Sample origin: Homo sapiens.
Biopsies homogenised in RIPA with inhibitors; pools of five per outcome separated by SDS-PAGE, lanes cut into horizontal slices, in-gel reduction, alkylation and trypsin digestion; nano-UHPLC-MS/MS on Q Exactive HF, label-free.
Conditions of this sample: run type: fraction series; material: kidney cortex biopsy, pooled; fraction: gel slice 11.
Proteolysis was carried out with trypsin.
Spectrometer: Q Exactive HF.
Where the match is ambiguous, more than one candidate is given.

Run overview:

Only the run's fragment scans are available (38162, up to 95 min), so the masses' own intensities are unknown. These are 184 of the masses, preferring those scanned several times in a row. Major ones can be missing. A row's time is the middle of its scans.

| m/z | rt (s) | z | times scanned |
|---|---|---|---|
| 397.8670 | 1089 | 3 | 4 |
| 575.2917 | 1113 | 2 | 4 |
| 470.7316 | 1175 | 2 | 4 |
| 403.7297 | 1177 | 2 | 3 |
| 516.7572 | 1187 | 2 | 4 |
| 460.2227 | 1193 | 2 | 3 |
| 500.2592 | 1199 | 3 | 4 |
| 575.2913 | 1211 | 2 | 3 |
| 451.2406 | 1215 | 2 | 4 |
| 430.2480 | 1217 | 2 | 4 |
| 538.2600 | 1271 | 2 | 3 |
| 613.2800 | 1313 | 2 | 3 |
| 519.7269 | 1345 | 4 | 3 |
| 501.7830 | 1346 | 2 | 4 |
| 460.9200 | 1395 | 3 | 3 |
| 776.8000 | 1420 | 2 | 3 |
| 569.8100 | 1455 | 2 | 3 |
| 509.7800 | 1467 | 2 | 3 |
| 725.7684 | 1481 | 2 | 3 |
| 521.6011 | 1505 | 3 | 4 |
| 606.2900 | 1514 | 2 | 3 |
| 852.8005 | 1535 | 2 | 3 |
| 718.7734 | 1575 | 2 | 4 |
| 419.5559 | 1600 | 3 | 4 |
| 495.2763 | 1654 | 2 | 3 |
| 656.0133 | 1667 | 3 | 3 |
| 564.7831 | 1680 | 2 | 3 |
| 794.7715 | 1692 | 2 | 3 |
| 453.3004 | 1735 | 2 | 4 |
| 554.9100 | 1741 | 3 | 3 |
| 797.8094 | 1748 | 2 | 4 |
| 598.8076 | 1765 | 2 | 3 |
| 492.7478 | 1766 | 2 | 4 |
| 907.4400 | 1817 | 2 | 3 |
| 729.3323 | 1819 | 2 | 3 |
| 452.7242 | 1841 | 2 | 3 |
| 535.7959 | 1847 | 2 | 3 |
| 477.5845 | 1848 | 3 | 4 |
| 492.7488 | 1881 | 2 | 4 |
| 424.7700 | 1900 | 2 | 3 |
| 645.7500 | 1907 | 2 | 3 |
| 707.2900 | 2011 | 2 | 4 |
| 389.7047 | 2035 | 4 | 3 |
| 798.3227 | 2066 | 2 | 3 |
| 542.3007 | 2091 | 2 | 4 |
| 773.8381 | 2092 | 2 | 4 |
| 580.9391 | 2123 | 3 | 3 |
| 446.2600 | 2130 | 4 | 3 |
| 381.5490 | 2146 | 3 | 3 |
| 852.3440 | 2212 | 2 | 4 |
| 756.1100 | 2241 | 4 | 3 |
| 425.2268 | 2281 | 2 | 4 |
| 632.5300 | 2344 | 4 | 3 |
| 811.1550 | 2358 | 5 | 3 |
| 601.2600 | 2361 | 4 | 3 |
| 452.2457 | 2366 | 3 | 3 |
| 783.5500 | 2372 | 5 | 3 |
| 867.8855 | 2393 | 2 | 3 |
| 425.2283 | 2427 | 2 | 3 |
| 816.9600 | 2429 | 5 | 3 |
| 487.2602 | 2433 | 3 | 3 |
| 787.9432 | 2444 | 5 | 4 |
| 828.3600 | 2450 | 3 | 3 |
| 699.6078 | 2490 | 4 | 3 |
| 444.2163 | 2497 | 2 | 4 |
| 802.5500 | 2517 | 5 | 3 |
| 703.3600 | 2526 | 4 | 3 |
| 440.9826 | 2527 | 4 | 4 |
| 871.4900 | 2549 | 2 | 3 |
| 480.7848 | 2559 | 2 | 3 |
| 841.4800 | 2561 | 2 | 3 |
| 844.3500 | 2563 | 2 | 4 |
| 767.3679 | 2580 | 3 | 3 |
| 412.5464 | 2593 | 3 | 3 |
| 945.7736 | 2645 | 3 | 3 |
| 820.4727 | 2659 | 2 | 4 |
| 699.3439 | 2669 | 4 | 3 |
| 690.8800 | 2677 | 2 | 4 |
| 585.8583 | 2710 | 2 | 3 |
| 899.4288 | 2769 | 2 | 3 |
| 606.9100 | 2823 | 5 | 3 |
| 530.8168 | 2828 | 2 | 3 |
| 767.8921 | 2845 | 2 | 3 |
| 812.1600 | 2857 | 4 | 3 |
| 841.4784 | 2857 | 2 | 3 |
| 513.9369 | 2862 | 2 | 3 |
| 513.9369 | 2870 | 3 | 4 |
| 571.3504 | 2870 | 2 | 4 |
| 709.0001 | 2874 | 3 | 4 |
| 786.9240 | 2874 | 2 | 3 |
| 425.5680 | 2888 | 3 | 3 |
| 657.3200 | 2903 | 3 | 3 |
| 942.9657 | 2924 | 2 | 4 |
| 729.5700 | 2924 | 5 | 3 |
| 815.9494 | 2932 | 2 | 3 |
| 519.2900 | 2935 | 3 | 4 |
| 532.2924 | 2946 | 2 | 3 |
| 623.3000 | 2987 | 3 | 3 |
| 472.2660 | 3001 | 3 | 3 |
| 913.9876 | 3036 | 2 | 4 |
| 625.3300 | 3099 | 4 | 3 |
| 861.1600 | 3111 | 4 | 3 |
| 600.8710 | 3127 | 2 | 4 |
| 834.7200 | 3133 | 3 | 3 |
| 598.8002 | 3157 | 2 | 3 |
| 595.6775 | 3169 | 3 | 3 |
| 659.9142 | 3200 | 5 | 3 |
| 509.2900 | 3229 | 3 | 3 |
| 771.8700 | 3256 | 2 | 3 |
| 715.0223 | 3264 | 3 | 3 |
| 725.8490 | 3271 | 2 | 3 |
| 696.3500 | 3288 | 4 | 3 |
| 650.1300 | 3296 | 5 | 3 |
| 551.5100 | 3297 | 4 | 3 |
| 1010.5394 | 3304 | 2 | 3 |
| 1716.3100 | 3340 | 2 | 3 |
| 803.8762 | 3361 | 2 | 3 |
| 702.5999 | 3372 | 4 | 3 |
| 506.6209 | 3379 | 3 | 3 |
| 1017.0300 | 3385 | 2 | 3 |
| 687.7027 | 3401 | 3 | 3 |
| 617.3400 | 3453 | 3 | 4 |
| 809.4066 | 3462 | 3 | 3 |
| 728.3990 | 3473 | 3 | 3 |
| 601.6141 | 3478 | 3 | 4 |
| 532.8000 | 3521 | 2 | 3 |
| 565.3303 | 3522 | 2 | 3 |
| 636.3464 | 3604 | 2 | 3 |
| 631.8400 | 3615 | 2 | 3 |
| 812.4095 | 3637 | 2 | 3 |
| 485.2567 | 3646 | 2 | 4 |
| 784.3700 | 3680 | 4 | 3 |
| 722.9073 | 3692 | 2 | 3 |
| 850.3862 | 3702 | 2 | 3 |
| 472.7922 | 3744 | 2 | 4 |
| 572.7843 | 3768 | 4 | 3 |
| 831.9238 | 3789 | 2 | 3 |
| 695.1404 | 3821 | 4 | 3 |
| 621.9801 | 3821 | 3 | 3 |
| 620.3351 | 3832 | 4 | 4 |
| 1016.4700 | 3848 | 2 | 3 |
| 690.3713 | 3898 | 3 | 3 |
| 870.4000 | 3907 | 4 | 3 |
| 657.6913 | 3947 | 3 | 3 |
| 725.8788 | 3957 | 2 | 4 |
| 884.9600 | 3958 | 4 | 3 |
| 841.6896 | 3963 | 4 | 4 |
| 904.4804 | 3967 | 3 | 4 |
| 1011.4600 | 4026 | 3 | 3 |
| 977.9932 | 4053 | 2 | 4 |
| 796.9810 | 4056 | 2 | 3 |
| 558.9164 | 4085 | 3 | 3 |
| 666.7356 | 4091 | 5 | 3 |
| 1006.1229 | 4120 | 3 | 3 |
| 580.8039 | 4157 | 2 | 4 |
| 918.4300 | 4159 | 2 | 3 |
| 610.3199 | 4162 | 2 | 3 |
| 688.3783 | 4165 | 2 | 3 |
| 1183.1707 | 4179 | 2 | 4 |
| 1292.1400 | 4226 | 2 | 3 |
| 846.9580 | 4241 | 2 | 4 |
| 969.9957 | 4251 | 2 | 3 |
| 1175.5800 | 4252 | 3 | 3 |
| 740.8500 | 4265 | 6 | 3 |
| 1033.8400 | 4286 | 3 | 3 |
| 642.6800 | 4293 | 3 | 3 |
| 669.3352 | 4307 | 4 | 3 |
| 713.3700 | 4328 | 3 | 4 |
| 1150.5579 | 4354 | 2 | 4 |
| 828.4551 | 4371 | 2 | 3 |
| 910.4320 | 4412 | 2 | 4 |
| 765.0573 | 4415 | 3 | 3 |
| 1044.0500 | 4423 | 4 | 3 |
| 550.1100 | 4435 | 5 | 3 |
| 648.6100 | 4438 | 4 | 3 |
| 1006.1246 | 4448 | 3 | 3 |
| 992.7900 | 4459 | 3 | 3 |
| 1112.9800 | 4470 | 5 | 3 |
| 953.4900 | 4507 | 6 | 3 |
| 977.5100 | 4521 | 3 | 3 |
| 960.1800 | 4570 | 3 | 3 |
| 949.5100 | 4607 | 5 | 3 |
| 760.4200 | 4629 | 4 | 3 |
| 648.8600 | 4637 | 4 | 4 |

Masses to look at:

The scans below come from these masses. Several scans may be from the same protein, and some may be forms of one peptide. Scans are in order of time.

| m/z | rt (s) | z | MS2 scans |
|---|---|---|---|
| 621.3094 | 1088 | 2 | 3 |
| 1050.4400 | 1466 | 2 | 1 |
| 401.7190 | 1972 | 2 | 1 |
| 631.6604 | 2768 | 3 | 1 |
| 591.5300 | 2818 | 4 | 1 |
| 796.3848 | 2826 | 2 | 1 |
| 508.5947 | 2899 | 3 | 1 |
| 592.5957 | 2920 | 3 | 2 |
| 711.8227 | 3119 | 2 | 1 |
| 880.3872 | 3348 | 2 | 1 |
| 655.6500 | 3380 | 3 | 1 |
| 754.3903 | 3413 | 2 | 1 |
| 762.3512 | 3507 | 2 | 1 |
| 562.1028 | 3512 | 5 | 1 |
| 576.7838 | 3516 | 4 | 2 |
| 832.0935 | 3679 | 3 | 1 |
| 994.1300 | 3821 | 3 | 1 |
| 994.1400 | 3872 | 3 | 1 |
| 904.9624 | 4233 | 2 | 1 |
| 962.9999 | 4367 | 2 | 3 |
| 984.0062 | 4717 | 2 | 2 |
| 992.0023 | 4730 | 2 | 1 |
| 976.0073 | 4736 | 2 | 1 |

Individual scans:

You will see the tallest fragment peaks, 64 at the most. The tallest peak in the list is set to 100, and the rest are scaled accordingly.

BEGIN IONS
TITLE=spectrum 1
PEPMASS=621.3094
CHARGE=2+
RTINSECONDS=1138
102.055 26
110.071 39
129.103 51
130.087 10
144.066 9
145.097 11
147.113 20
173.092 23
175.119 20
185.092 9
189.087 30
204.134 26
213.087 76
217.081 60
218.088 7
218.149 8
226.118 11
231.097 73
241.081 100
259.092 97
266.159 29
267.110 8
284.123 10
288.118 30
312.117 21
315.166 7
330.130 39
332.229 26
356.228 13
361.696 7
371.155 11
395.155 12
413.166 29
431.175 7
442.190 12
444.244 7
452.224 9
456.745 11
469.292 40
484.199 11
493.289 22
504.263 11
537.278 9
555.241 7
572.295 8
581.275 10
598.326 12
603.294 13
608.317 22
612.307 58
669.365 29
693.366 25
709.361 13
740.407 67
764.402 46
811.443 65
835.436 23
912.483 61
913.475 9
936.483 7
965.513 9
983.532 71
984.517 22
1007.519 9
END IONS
What it could be:
#1 [+42.0106]-SEATAAAEHKGK [moderate]
From: Phosphoenolpyruvate carboxykinase, cytosolic [GTP] (PCK1, P35558), if the peptide is right
Labelled peaks: a1 102.055, imm H 110.071, y1-H2O 129.103, y1-NH3 130.087, internal AT-CO 145.097, y1 147.113, internal AT 173.092, y2 204.134, a2 231.097, b2-H2O 241.081, b2 259.092, internal HK 266.159, internal EH 267.110, b3-H2O 312.117, internal ATAA 315.166, b3 330.130, y3 332.229, y7-H2O²⁺ 361.696, b4-H2O 413.166, b4 431.175, internal EHKG 452.224, y9²⁺ 456.745, y4 469.292, b5-H2O 484.199, b6-H2O 555.241, y5 598.326, p-H2O²⁺ 612.307, y6 669.365, y7 740.407, y8 811.443, y9 912.483, y10-H2O 965.513, y10 983.532

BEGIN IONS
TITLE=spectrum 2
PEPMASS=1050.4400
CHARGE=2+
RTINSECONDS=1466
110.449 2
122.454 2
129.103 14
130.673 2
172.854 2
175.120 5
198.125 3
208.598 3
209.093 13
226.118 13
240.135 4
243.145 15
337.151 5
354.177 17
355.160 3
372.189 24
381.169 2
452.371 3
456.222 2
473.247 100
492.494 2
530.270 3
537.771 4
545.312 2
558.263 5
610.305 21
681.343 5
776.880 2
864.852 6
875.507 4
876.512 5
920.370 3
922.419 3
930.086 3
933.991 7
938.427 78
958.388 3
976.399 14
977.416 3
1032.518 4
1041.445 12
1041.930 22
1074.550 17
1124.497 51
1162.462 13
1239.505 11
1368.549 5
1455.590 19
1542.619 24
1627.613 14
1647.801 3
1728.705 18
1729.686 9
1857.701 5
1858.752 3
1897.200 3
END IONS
What it could be:
#1 NKEWSSEDGEPC[+57.0215]AHPNSR [strong]
From: Phosphoenolpyruvate carboxykinase, cytosolic [GTP] (PCK1, P35558)
Labelled peaks: y1 175.120, b2-NH3 226.118, b2 243.145, b3-H2O 354.177, b3-NH3 355.160, b3 372.189, y4-NH3 456.222, y4 473.247, a4 530.270, b4 558.263, y5 610.305, y6 681.343, y15²⁺ 864.852, y16-H2O²⁺ 920.370, y8 938.427, b8-H2O 958.388, b8 976.399, p-H2O²⁺ 1041.445, p-NH3²⁺ 1041.930, y10 1124.497, b10 1162.462, y11 1239.505, y12 1368.549, y13 1455.590, y14 1542.619, y15 1728.705

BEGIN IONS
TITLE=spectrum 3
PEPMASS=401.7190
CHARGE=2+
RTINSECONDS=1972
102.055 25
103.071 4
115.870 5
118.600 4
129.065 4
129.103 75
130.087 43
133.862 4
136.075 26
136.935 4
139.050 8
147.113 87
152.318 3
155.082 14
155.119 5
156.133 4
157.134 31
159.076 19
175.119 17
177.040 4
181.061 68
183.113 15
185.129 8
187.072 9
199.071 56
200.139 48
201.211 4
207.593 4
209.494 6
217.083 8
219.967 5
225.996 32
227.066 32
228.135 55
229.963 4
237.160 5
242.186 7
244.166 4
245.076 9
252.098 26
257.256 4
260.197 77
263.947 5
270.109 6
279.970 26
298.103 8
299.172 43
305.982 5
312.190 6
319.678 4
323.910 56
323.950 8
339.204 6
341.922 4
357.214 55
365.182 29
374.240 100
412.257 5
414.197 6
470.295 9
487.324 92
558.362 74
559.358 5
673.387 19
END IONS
What it could be:
#1 EDALNLK [very strong]
From: Phosphoenolpyruvate carboxykinase, cytosolic [GTP] (PCK1, P35558) (or a close relative)
Labelled peaks: a1 102.055, y1-H2O 129.103, y1-NH3 130.087, y1 147.113, internal AL-CO 157.134, internal DA-CO 159.076, internal AL 185.129, internal DA 187.072, internal LN-CO 200.139, a2 217.083, b2-H2O 227.066, internal LN 228.135, y2-H2O 242.186, y4²⁺ 244.166, b2 245.076, y2 260.197, b3-H2O 298.103, internal ALN 299.172, y3-NH3 357.214, y3 374.240, internal ALNL 412.257, internal DALN 414.197, y4-NH3 470.295, y4 487.324, y5 558.362, y6 673.387

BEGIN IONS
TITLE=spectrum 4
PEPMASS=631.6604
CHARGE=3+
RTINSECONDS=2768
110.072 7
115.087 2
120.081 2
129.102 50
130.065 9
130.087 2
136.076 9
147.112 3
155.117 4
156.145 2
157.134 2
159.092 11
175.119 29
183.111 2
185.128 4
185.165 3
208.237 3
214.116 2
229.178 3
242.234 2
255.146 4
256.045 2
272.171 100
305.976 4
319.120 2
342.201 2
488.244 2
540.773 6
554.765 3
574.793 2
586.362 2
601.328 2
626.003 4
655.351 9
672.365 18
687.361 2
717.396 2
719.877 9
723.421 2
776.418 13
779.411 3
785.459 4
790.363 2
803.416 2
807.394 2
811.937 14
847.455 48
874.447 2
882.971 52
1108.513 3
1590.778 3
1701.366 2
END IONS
What it could be:
#1 LKKYDNC[+57.0215]WLALTDPR [strong]
From: Phosphoenolpyruvate carboxykinase, cytosolic [GTP] (PCK1, P35558)
Labelled peaks: imm Y 136.076, internal LA-CO 157.134, imm W 159.092, y1 175.119, internal LA 185.128, y2-NH3 255.146, y2 272.171, y4 488.244, b8²⁺ 554.765, y5 601.328, y6 672.365, b8 1108.513

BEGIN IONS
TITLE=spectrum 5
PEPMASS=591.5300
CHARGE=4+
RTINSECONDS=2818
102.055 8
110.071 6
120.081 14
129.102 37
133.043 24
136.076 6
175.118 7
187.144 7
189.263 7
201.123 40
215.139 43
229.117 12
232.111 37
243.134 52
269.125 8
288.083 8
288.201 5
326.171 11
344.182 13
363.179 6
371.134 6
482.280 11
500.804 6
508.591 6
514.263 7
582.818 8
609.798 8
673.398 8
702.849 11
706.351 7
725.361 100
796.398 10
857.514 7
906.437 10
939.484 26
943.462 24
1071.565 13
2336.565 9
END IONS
What it could be:
#1 VEC[+57.0215]VGDDIAWM[+15.9949]KFDAQGHLR [strong]
From: Phosphoenolpyruvate carboxykinase, cytosolic [GTP] (PCK1, P35558)
Labelled peaks: imm E 102.055, imm H 110.071, imm F 120.081, imm C(cam) 133.043, y1 175.118, a2 201.123, b2 229.117, internal GDD 288.083, y2 288.201, b3-H2O 371.134, y4 482.280, y10²⁺ 609.798, y11²⁺ 702.849, y7 796.398, y8 943.462, y9 1071.565
Likely co-fragmented peptide: IETIPNGYFK/2 at m/z 591.31, with b2 243.134, b3 344.182, y4 514.263, y6 725.361, y8 939.484

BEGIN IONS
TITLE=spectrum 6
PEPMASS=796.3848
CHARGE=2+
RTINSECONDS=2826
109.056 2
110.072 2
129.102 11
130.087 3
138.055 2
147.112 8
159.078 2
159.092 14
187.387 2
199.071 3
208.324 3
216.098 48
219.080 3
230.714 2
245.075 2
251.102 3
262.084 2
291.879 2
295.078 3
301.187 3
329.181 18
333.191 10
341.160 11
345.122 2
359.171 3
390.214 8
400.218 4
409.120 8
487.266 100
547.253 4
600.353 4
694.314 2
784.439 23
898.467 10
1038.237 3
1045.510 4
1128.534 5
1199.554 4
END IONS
What it could be:
#1 TNLAM[+15.9949]M[+15.9949]NPSLPGWK [very strong]
From: Phosphoenolpyruvate carboxykinase, cytosolic [GTP] (PCK1, P35558)
Labelled peaks: y1-H2O 129.102, y1-NH3 130.087, y1 147.112, imm W 159.092, b2-NH3 199.071, b2 216.098, internal AM[+15.9949] 219.080, internal M[+15.9949]N 262.084, internal M[+15.9949]M[+15.9949] 295.078, a3 301.187, b3 329.181, y2 333.191, internal PGW 341.160, y3 390.214, b4 400.218, internal M[+15.9949]M[+15.9949]N 409.120, y4 487.266, b5 547.253, y5 600.353, y7 784.439, y9 1045.510

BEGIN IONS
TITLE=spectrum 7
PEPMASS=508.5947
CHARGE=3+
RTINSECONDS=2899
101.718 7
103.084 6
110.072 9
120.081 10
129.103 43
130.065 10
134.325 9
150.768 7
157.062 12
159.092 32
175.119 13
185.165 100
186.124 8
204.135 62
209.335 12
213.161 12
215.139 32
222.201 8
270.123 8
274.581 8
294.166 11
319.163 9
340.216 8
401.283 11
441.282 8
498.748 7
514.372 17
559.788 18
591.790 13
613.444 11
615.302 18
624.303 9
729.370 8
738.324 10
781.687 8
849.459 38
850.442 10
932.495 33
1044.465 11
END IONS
What it could be:
#1 VLEWM[+15.9949]FNRIDGK [very strong]
From: Phosphoenolpyruvate carboxykinase, cytosolic [GTP] (PCK1, P35558)
Labelled peaks: imm F 120.081, y1-H2O 129.103, imm W 159.092, a2 185.165, y2-H2O 186.124, y2 204.135, b2 213.161, y3 319.163, y8²⁺ 498.748, y9-CH4SO²⁺ 559.788, y9²⁺ 591.790, y7 849.459, y8-CH4SO 932.495

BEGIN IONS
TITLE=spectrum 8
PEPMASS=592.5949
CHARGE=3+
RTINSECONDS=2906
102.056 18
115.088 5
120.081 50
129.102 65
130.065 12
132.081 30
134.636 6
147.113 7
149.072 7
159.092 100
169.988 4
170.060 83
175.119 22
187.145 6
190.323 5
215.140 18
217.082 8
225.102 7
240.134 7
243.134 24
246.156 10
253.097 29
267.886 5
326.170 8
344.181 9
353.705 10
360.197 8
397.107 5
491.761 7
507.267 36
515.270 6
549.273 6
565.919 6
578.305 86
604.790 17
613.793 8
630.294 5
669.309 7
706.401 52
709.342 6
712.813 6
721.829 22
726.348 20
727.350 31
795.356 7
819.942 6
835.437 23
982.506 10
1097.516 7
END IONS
What it could be:
#1 WM[+15.9949]SEEDFEKAFNAR [very strong]
From: Phosphoenolpyruvate carboxykinase, cytosolic [GTP] (PCK1, P35558)
Labelled peaks: imm E 102.056, imm F 120.081, imm W 159.092, y1 175.119, internal SE 217.082, y2 246.156, y6²⁺ 353.705, y3 360.197, y8²⁺ 491.761, y4 507.267, y9²⁺ 549.273, y5 578.305, y10-H2O²⁺ 604.790, y10²⁺ 613.793, y11-H2O²⁺ 669.309, y6 706.401, y12-H2O²⁺ 712.813, y12²⁺ 721.829, y13²⁺ 795.356, y7 835.437, y8 982.506, y9 1097.516

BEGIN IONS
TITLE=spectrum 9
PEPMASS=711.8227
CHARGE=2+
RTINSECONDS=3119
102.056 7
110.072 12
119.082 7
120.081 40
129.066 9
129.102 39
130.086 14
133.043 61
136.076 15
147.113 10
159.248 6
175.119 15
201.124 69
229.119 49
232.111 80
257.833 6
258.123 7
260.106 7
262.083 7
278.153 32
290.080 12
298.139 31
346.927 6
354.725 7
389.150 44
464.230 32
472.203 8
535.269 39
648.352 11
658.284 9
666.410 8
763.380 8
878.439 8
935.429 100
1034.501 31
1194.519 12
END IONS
What it could be:
#1 VEC[+57.0215]VGDDIAWMK [very strong]
From: Phosphoenolpyruvate carboxykinase, cytosolic [GTP] (PCK1, P35558)
Labelled peaks: imm E 102.056, y1-H2O 129.102, y1-NH3 130.086, imm C(cam) 133.043, y1 147.113, a2 201.124, b2 229.119, internal C[+57.0215]V-CO 232.111, internal AW 258.123, internal C[+57.0215]V 260.106, internal EC[+57.0215]-CO 262.083, y2 278.153, internal EC[+57.0215] 290.080, b3 389.150, y3 464.230, y4 535.269, y5 648.352, y6 763.380, y8 935.429, y9 1034.501, y10 1194.519

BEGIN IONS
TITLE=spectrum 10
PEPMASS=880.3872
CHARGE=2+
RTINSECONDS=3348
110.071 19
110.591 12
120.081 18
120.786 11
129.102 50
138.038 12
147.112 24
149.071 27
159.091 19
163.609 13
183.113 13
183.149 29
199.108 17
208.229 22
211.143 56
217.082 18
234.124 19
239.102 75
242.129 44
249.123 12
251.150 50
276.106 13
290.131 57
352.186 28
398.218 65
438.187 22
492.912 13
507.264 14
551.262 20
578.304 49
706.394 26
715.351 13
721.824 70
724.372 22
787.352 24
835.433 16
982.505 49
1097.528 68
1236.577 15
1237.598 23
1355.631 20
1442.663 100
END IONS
Compared with scan 8, this peptide measures about 16.00 Da lighter. Shared peaks include that scan's y4, y5, y6, y7, y8, y9 and y12²⁺. Moved by the same mass, divided by the ion's charge: that scan's y13²⁺ to 787.352.
What it could be:
#1 WMSEEDFEKAFNAR [very strong]
From: Phosphoenolpyruvate carboxykinase, cytosolic [GTP] (PCK1, P35558)
Labelled peaks: imm F 120.081, imm W 159.091, internal SE 217.082, a2 290.131, y4 507.264, y5 578.304, y6 706.394, y12²⁺ 721.824, y13²⁺ 787.352, y7 835.433, y8 982.505, y9 1097.528, y11 1355.631, y12 1442.663

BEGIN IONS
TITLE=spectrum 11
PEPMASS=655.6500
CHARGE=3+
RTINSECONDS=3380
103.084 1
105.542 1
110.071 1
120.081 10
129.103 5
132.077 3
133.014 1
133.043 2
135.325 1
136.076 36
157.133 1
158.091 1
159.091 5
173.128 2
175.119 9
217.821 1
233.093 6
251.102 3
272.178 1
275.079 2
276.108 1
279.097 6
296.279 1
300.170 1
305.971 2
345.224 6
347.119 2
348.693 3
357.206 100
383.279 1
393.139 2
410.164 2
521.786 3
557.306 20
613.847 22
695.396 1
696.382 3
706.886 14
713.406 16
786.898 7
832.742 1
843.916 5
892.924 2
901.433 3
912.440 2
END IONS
What it could be:
#1 YDNC[+57.0215]WLALTDPRDVAR [very strong]
From: Phosphoenolpyruvate carboxykinase, cytosolic [GTP] (PCK1, P35558)
Labelled peaks: imm C(cam) 133.043, imm Y 136.076, y1-NH3 158.091, imm W 159.091, y1 175.119, a2 251.102, internal NC[+57.0215] 275.079, b2 279.097, y5-NH3²⁺ 300.170, y3 345.224, internal C[+57.0215]W 347.119, y6-NH3²⁺ 348.693, y6²⁺ 357.206, b3 393.139, y9²⁺ 521.786, y10²⁺ 557.306, y11²⁺ 613.847, y6-H2O 695.396, y6-NH3 696.382, y12²⁺ 706.886, y6 713.406, y13²⁺ 786.898, y14²⁺ 843.916, y15-NH3²⁺ 892.924, y15²⁺ 901.433

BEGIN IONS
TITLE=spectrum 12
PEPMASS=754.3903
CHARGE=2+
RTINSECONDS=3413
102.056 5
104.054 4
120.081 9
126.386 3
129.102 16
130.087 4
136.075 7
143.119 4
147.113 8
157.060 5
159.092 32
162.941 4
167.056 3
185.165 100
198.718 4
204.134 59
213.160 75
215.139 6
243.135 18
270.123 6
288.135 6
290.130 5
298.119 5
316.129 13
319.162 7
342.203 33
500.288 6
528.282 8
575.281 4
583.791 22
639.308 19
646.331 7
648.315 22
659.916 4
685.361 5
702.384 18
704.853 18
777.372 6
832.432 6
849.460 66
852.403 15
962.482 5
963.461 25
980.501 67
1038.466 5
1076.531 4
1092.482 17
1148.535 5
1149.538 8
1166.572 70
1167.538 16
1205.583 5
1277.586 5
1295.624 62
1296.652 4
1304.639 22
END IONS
Compared with scan 7, the neutral mass is about 16.00 Da lighter. Recurring here: scan 7's b2, y2, y3 and y7. Shifted by that mass, divided by the ion's charge: scan 7's y9²⁺ to 583.791.
What it could be:
#1 VLEWMFNRIDGK [very strong]
From: Phosphoenolpyruvate carboxykinase, cytosolic [GTP] (PCK1, P35558)
Labelled peaks: imm E 102.056, imm M 104.054, imm F 120.081, y1-H2O 129.102, y1-NH3 130.087, y1 147.113, imm W 159.092, a2 185.165, y2 204.134, b2 213.160, internal LE-CO 215.139, internal LE 243.135, internal EW-CO 288.135, internal EW-H2O 298.119, internal EW 316.129, y3 319.162, b3 342.203, a4 500.288, b4 528.282, y9-NH3²⁺ 575.281, y9²⁺ 583.791, y10-H2O²⁺ 639.308, y10²⁺ 648.315, y6-NH3 685.361, y6 702.384, y11²⁺ 704.853, y7-NH3 832.432, y7 849.460, y8-H2O 962.482, y8-NH3 963.461, y8 980.501, b8 1076.531, y9-NH3 1149.538, y9 1166.572, y10 1295.624, b10 1304.639

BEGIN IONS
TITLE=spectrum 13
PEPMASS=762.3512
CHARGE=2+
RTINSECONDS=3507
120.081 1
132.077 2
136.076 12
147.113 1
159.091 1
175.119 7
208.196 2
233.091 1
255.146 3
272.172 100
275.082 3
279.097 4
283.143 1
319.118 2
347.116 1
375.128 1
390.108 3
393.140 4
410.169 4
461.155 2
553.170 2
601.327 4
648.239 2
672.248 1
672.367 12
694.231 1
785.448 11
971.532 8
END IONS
Compared with scan 4, this peptide measures about 369.27 Da lighter. Shared peaks include that scan's y1, y2, y5 and y6.
What it could be:
#1 YDNC[+57.0215]WLALTDPR [very strong]
From: Phosphoenolpyruvate carboxykinase, cytosolic [GTP] (PCK1, P35558)
Labelled peaks: imm Y 136.076, imm W 159.091, y1 175.119, y2-NH3 255.146, y2 272.172, internal NC[+57.0215] 275.082, b2 279.097, internal C[+57.0215]W 347.116, b3-H2O 375.128, internal DNC[+57.0215] 390.108, b3 393.140, b4 553.170, y5 601.327, y6 672.367, y7 785.448, y8 971.532

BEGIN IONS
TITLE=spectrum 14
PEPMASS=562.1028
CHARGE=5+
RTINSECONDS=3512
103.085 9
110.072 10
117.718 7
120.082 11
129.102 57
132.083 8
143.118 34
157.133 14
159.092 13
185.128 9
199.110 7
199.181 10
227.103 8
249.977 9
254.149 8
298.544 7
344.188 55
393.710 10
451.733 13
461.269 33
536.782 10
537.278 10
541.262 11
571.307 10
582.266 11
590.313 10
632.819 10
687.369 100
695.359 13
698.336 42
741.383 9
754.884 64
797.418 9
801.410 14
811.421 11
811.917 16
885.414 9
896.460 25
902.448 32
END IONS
What it could be:
#1 LAKEEGWLAEHMLILGITNPEGEKK [very strong]
From: Phosphoenolpyruvate carboxykinase, cytosolic [GTP] (PCK1, P35558)
Labelled peaks: imm H 110.072, y1-H2O 129.102, a2 157.133, imm W 159.092, b2 185.128, internal PE 227.103, y6²⁺ 344.188, y8²⁺ 451.733, y4 461.269, y10²⁺ 536.782, y10²⁺ 13C 537.278, internal PEGEK 541.262, b5 571.307, y5 590.313, b11²⁺ 632.819, y6 687.369, b12²⁺ 698.336, b13²⁺ 754.884, y7 801.410, b14²⁺ 811.421, b14²⁺ 13C 811.917, y8-NH3 885.414, b16²⁺ 896.460, y8 902.448

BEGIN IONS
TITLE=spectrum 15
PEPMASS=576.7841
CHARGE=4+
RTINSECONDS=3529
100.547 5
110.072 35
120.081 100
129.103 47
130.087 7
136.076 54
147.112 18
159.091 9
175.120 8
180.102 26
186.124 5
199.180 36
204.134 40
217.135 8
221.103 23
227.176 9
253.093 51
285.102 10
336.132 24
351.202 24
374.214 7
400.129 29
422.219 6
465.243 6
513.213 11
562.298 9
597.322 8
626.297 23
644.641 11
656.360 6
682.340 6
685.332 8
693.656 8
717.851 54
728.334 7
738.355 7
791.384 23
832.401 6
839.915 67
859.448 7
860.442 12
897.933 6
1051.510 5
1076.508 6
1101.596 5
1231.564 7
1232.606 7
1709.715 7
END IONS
What it could be:
#1 IIM[+15.9949]HDPFAMRPFFGYNFGK [very strong]
From: Phosphoenolpyruvate carboxykinase, cytosolic [GTP] (PCK1, P35558)
Labelled peaks: imm H 110.072, imm F 120.081, y1-H2O 129.103, y1-NH3 130.087, imm Y 136.076, y1 147.112, y2-H2O 186.124, a2 199.180, y2 204.134, b2 227.176, internal HD 253.093, internal M[+15.9949]H 285.102, y3 351.202, b3 374.214, internal M[+15.9949]HD 400.129, y4 465.243, internal IM[+15.9949]HD 513.213, b5-CH4SO 562.298, b5 626.297, y11²⁺ 682.340, y6 685.332, y12²⁺ 717.851, y13²⁺ 791.384, y7 832.401, y14²⁺ 839.915, y9 1076.508, y10 1232.606

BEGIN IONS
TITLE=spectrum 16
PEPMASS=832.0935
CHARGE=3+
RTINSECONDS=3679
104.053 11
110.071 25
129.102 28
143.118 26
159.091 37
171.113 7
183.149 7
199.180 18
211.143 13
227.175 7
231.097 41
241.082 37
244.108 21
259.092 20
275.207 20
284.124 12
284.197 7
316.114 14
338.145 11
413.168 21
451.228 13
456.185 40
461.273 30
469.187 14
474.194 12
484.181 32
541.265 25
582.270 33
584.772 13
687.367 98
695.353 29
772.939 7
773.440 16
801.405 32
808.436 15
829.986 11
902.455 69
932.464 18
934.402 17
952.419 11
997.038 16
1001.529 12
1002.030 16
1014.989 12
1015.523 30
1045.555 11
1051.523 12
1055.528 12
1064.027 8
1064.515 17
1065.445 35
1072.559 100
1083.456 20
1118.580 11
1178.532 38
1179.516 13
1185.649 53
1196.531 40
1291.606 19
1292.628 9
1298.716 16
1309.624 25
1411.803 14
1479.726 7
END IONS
Compared with scan 14, this peptide measures about 312.22 Da lighter. Shared peaks include scan 14's y4, y6, y7 and y8. Moved by the same mass: that scan's b5 to 259.092 (b2 here).
What it could be:
#1 EEGWLAEHMLILGITNPEGEKK [very strong]
From: Phosphoenolpyruvate carboxykinase, cytosolic [GTP] (PCK1, P35558)
Labelled peaks: imm M 104.053, imm H 110.071, y1-H2O 129.102, internal LG-CO 143.118, imm W 159.091, internal LG 171.113, internal LI-CO 199.180, internal LI 227.175, a2 231.097, b2-H2O 241.082, internal GW 244.108, b2 259.092, y2 275.207, internal PEG 284.124, internal ILG 284.197, b3 316.114, internal AEH 338.145, internal PEGE 413.168, internal LAEH 451.228, y4 461.273, internal AEHM 469.187, b4-H2O 484.181, y6 687.367, y7 801.405, y8 902.455, b8-H2O 934.402, b8 952.419, y18²⁺ 997.038, y9 1015.523, y10-NH3 1055.528, b9-H2O 1065.445, y10 1072.559, b9 1083.456, y20²⁺ 1118.580, b10-H2O 1178.532, y11 1185.649, b10 1196.531, b11-H2O 1291.606, y12 1298.716, b11 1309.624, y13 1411.803, b13 1479.726

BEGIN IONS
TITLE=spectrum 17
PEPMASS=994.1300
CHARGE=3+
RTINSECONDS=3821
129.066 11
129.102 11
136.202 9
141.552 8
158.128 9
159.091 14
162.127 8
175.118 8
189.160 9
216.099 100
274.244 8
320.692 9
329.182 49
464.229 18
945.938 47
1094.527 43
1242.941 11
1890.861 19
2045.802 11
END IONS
What it could be:
#1 TNLAMM[+15.9949]NPSLPGWKVEC[+57.0215]VGDDIAWMK as its M+1 isotope [very weak]
#2 TNLAM[+15.9949]MNPSLPGWKVEC[+57.0215]VGDDIAWMK as its M+1 isotope [very weak]
#3 TNLAM[+15.9949]MN[+0.9840]PSLPGWKVEC[+57.0215]VGDDIAWMK [very weak]
From: Phosphoenolpyruvate carboxykinase, cytosolic [GTP] (PCK1, P35558), if the peptide is right
Labelled peaks (best match): y1-H2O 129.102, imm W 159.091, b2 216.099, b3 329.182, y3 464.229, y16²⁺ 945.938, y19²⁺ 1094.527, y16 1890.861

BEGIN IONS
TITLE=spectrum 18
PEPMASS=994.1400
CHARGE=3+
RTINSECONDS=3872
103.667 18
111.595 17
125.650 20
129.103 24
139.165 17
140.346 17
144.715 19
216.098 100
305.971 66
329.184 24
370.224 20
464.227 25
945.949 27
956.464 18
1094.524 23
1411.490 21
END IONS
What it could be:
#1 TNLAMM[+15.9949]NPSLPGWKVEC[+57.0215]VGDDIAWMK as its M+1 isotope [very weak]
#2 TNLAM[+15.9949]MNPSLPGWKVEC[+57.0215]VGDDIAWMK as its M+1 isotope [very weak]
Too few site-determining ions to place the modification firmly.
From: Phosphoenolpyruvate carboxykinase, cytosolic [GTP] (PCK1, P35558), if the peptide is right
Labelled peaks (best match): y1-H2O 129.103, b2 216.098, b3 329.184, y3 464.227, y16²⁺ 945.949, y19²⁺ 1094.524

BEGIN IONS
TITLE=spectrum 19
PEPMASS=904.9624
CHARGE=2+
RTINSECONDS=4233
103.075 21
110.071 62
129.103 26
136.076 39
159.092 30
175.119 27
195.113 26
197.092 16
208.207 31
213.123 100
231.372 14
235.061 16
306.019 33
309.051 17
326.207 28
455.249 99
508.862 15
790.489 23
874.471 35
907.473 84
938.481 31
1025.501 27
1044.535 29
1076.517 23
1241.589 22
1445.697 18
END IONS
What it could be:
#1 [+42.0106]-IGIELTDSPYVVASM[+15.9949]R [very weak]
From: Phosphoenolpyruvate carboxykinase, cytosolic [GTP] (PCK1, P35558), if the peptide is right
Labelled peaks: imm Y 136.076, y1 175.119, b2-H2O 195.113, b2 213.123, b3 326.207, b4 455.249, y8-CH4SO 874.471, y8 938.481, y9 1025.501, y11 1241.589

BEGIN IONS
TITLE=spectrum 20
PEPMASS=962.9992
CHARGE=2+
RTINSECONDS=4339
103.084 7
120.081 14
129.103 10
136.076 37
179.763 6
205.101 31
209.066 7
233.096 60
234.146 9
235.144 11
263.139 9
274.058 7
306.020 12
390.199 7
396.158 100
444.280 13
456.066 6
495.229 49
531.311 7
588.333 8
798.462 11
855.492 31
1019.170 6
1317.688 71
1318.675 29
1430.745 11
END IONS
What it could be:
#1 TMYVIPFSMGPLGSPLSK [very strong]
From: Phosphoenolpyruvate carboxykinase, cytosolic [GTP] (PCK1, P35558)
Labelled peaks: imm F 120.081, y1-H2O 129.103, imm Y 136.076, a2 205.101, b2 233.096, y2 234.146, internal YV-CO 235.144, internal YV 263.139, b3 396.158, y4 444.280, b4 495.229, y5 531.311, y6 588.333, y8 798.462, y9 855.492, y13 1317.688, y14 1430.745

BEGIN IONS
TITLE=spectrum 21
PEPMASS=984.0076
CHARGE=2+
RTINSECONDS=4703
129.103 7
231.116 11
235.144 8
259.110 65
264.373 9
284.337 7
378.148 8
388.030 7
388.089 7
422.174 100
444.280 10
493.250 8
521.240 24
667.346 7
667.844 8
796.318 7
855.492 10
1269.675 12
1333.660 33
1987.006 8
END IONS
What it could be:
#1 [+26.0157]-TMYVIPFSM[+15.9949]GPLGSPLSK [very weak]
From: Phosphoenolpyruvate carboxykinase, cytosolic [GTP] (PCK1, P35558), if the peptide is right
Labelled peaks: y1-H2O 129.103, a2 231.116, b2 259.110, b3 422.174, y4 444.280, y10-NH3²⁺ 493.250, b4 521.240, y13²⁺ 667.346, y13²⁺ 13C 667.844, y9 855.492, y13-CH4SO 1269.675, y13 1333.660

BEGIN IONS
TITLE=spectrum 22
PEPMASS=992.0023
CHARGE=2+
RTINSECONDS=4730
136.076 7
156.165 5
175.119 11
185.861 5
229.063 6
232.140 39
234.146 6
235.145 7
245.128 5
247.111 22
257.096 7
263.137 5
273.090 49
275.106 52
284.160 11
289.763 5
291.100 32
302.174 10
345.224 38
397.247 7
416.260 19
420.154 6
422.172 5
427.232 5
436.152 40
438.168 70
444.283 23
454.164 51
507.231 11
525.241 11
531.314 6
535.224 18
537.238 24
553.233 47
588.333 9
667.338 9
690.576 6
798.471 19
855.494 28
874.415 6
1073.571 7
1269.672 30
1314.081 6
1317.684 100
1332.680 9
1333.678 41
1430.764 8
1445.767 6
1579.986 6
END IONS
Against scan 20, the neutral mass is about 58.01 Da heavier. Recurring here: scan 20's y2, y4, y5, y6, y8, y9, y13 and y14. Moved by the same mass: that scan's b2 to 291.100, b3 to 454.164, b4 to 553.233.
What it could be:
#1 [+42.0106]-TM[+15.9949]YVIPFSMGPLGSPLSK [strong]
From: Phosphoenolpyruvate carboxykinase, cytosolic [GTP] (PCK1, P35558)
Labelled peaks: imm Y 136.076, y2 234.146, internal YV-CO 235.145, internal PF 245.128, internal YV 263.137, b2-H2O 273.090, b2 291.100, b3-H2O 436.152, y4 444.283, b3 454.164, a4 525.241, y5 531.314, b4-H2O 535.224, b4 553.233, y6 588.333, y8 798.471, y9 855.494, y11 1073.571, y13 1317.684, y14 1430.764

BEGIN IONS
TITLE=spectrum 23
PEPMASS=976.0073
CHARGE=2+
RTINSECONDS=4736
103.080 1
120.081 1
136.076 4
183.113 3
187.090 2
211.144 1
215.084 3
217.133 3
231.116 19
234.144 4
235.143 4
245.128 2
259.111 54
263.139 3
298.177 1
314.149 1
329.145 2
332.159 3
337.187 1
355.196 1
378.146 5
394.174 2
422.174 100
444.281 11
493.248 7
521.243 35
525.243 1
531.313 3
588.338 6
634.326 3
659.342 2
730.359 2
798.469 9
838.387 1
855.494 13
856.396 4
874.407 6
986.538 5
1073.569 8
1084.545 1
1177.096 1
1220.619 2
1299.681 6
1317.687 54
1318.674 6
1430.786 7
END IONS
Relative to scan 20, the neutral mass is about 26.02 Da heavier. The peaks in common include that scan's y2, y4, y5, y6, y8, y9 and y13. Shifted by that mass: scan 20's b2 to 259.111, b3 to 422.174, b4 to 521.243.
What it could be:
#1 [+26.0157]-TMYVIPFSMGPLGSPLSK [strong]
From: Phosphoenolpyruvate carboxykinase, cytosolic [GTP] (PCK1, P35558)
Labelled peaks: imm F 120.081, imm Y 136.076, internal IP 211.144, internal PF-CO 217.133, a2 231.116, y2 234.144, internal YV-CO 235.143, internal PF 245.128, b2 259.111, internal YV 263.139, internal SPL 298.177, internal PFS-H2O 314.149, internal PFS 332.159, internal PLGS 355.196, a3 394.174, b3 422.174, y4 444.281, a4 493.248, b4 521.243, y5 531.313, y6 588.338, b5 634.326, y13²⁺ 659.342, y8 798.469, y9 855.494, y10 986.538, y11 1073.569, y12 1220.619, y13-H2O 1299.681, y13 1317.687, y14 1430.786

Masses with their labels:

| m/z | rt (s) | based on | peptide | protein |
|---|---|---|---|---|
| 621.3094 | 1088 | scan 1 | [+42.0106]-SEATAAAEHKGK (uncertain) | PCK1, if the peptide is right |
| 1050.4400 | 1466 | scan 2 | NKEWSSEDGEPC[+57.0215]AHPNSR | PCK1 |
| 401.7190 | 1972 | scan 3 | EDALNLK | PCK1 (or a close relative) |
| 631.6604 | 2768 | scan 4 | LKKYDNC[+57.0215]WLALTDPR | PCK1 |
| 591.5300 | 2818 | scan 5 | VEC[+57.0215]VGDDIAWM[+15.9949]KFDAQGHLR | PCK1 |
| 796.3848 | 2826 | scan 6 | TNLAM[+15.9949]M[+15.9949]NPSLPGWK | PCK1 |
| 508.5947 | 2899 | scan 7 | VLEWM[+15.9949]FNRIDGK | PCK1 |
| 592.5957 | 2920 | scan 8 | WM[+15.9949]SEEDFEKAFNAR | PCK1 |
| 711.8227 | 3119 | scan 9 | VEC[+57.0215]VGDDIAWMK | PCK1 |
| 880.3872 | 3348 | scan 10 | WMSEEDFEKAFNAR | PCK1 |
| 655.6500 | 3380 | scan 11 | YDNC[+57.0215]WLALTDPRDVAR | PCK1 |
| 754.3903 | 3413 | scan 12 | VLEWMFNRIDGK | PCK1 |
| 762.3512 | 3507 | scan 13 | YDNC[+57.0215]WLALTDPR | PCK1 |
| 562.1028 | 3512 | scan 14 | LAKEEGWLAEHMLILGITNPEGEKK | PCK1 |
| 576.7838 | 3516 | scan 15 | IIM[+15.9949]HDPFAMRPFFGYNFGK | PCK1 |
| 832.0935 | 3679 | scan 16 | EEGWLAEHMLILGITNPEGEKK | PCK1 |
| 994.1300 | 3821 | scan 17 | TNLAMM[+15.9949]NPSLPGWKVEC[+57.0215]VGDDIAWMK as its M+1 isotope (only a guess) | PCK1, if the peptide is right |
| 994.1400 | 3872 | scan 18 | TNLAMM[+15.9949]NPSLPGWKVEC[+57.0215]VGDDIAWMK as its M+1 isotope (only a guess) | PCK1, if the peptide is right |
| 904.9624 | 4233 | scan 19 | [+42.0106]-IGIELTDSPYVVASM[+15.9949]R (only a guess) | PCK1, if the peptide is right |
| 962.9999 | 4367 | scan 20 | TMYVIPFSMGPLGSPLSK | PCK1 |
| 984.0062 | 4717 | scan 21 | [+26.0157]-TMYVIPFSM[+15.9949]GPLGSPLSK (only a guess) | PCK1, if the peptide is right |
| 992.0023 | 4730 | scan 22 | [+42.0106]-TM[+15.9949]YVIPFSMGPLGSPLSK | PCK1 |
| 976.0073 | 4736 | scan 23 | [+26.0157]-TMYVIPFSMGPLGSPLSK | PCK1 |

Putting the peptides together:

- Scans 2, 3, 4, 5, 6, 7, 8, 9, 10, 11, 12, 13, 14, 15, 16, 20, 22 and 23: 14 peptides of Phosphoenolpyruvate carboxykinase, cytosolic [GTP] (PCK1, P35558). These scans cover residues 69-87, 116-129, 138-155, 254-278, 291-324, 388-405, 474-492, 536-547 and 561-567 of its 622 residues. 1 of the peptides could also come from a close relative. Scans 1, 17, 18, 19 and 21 may belong here too.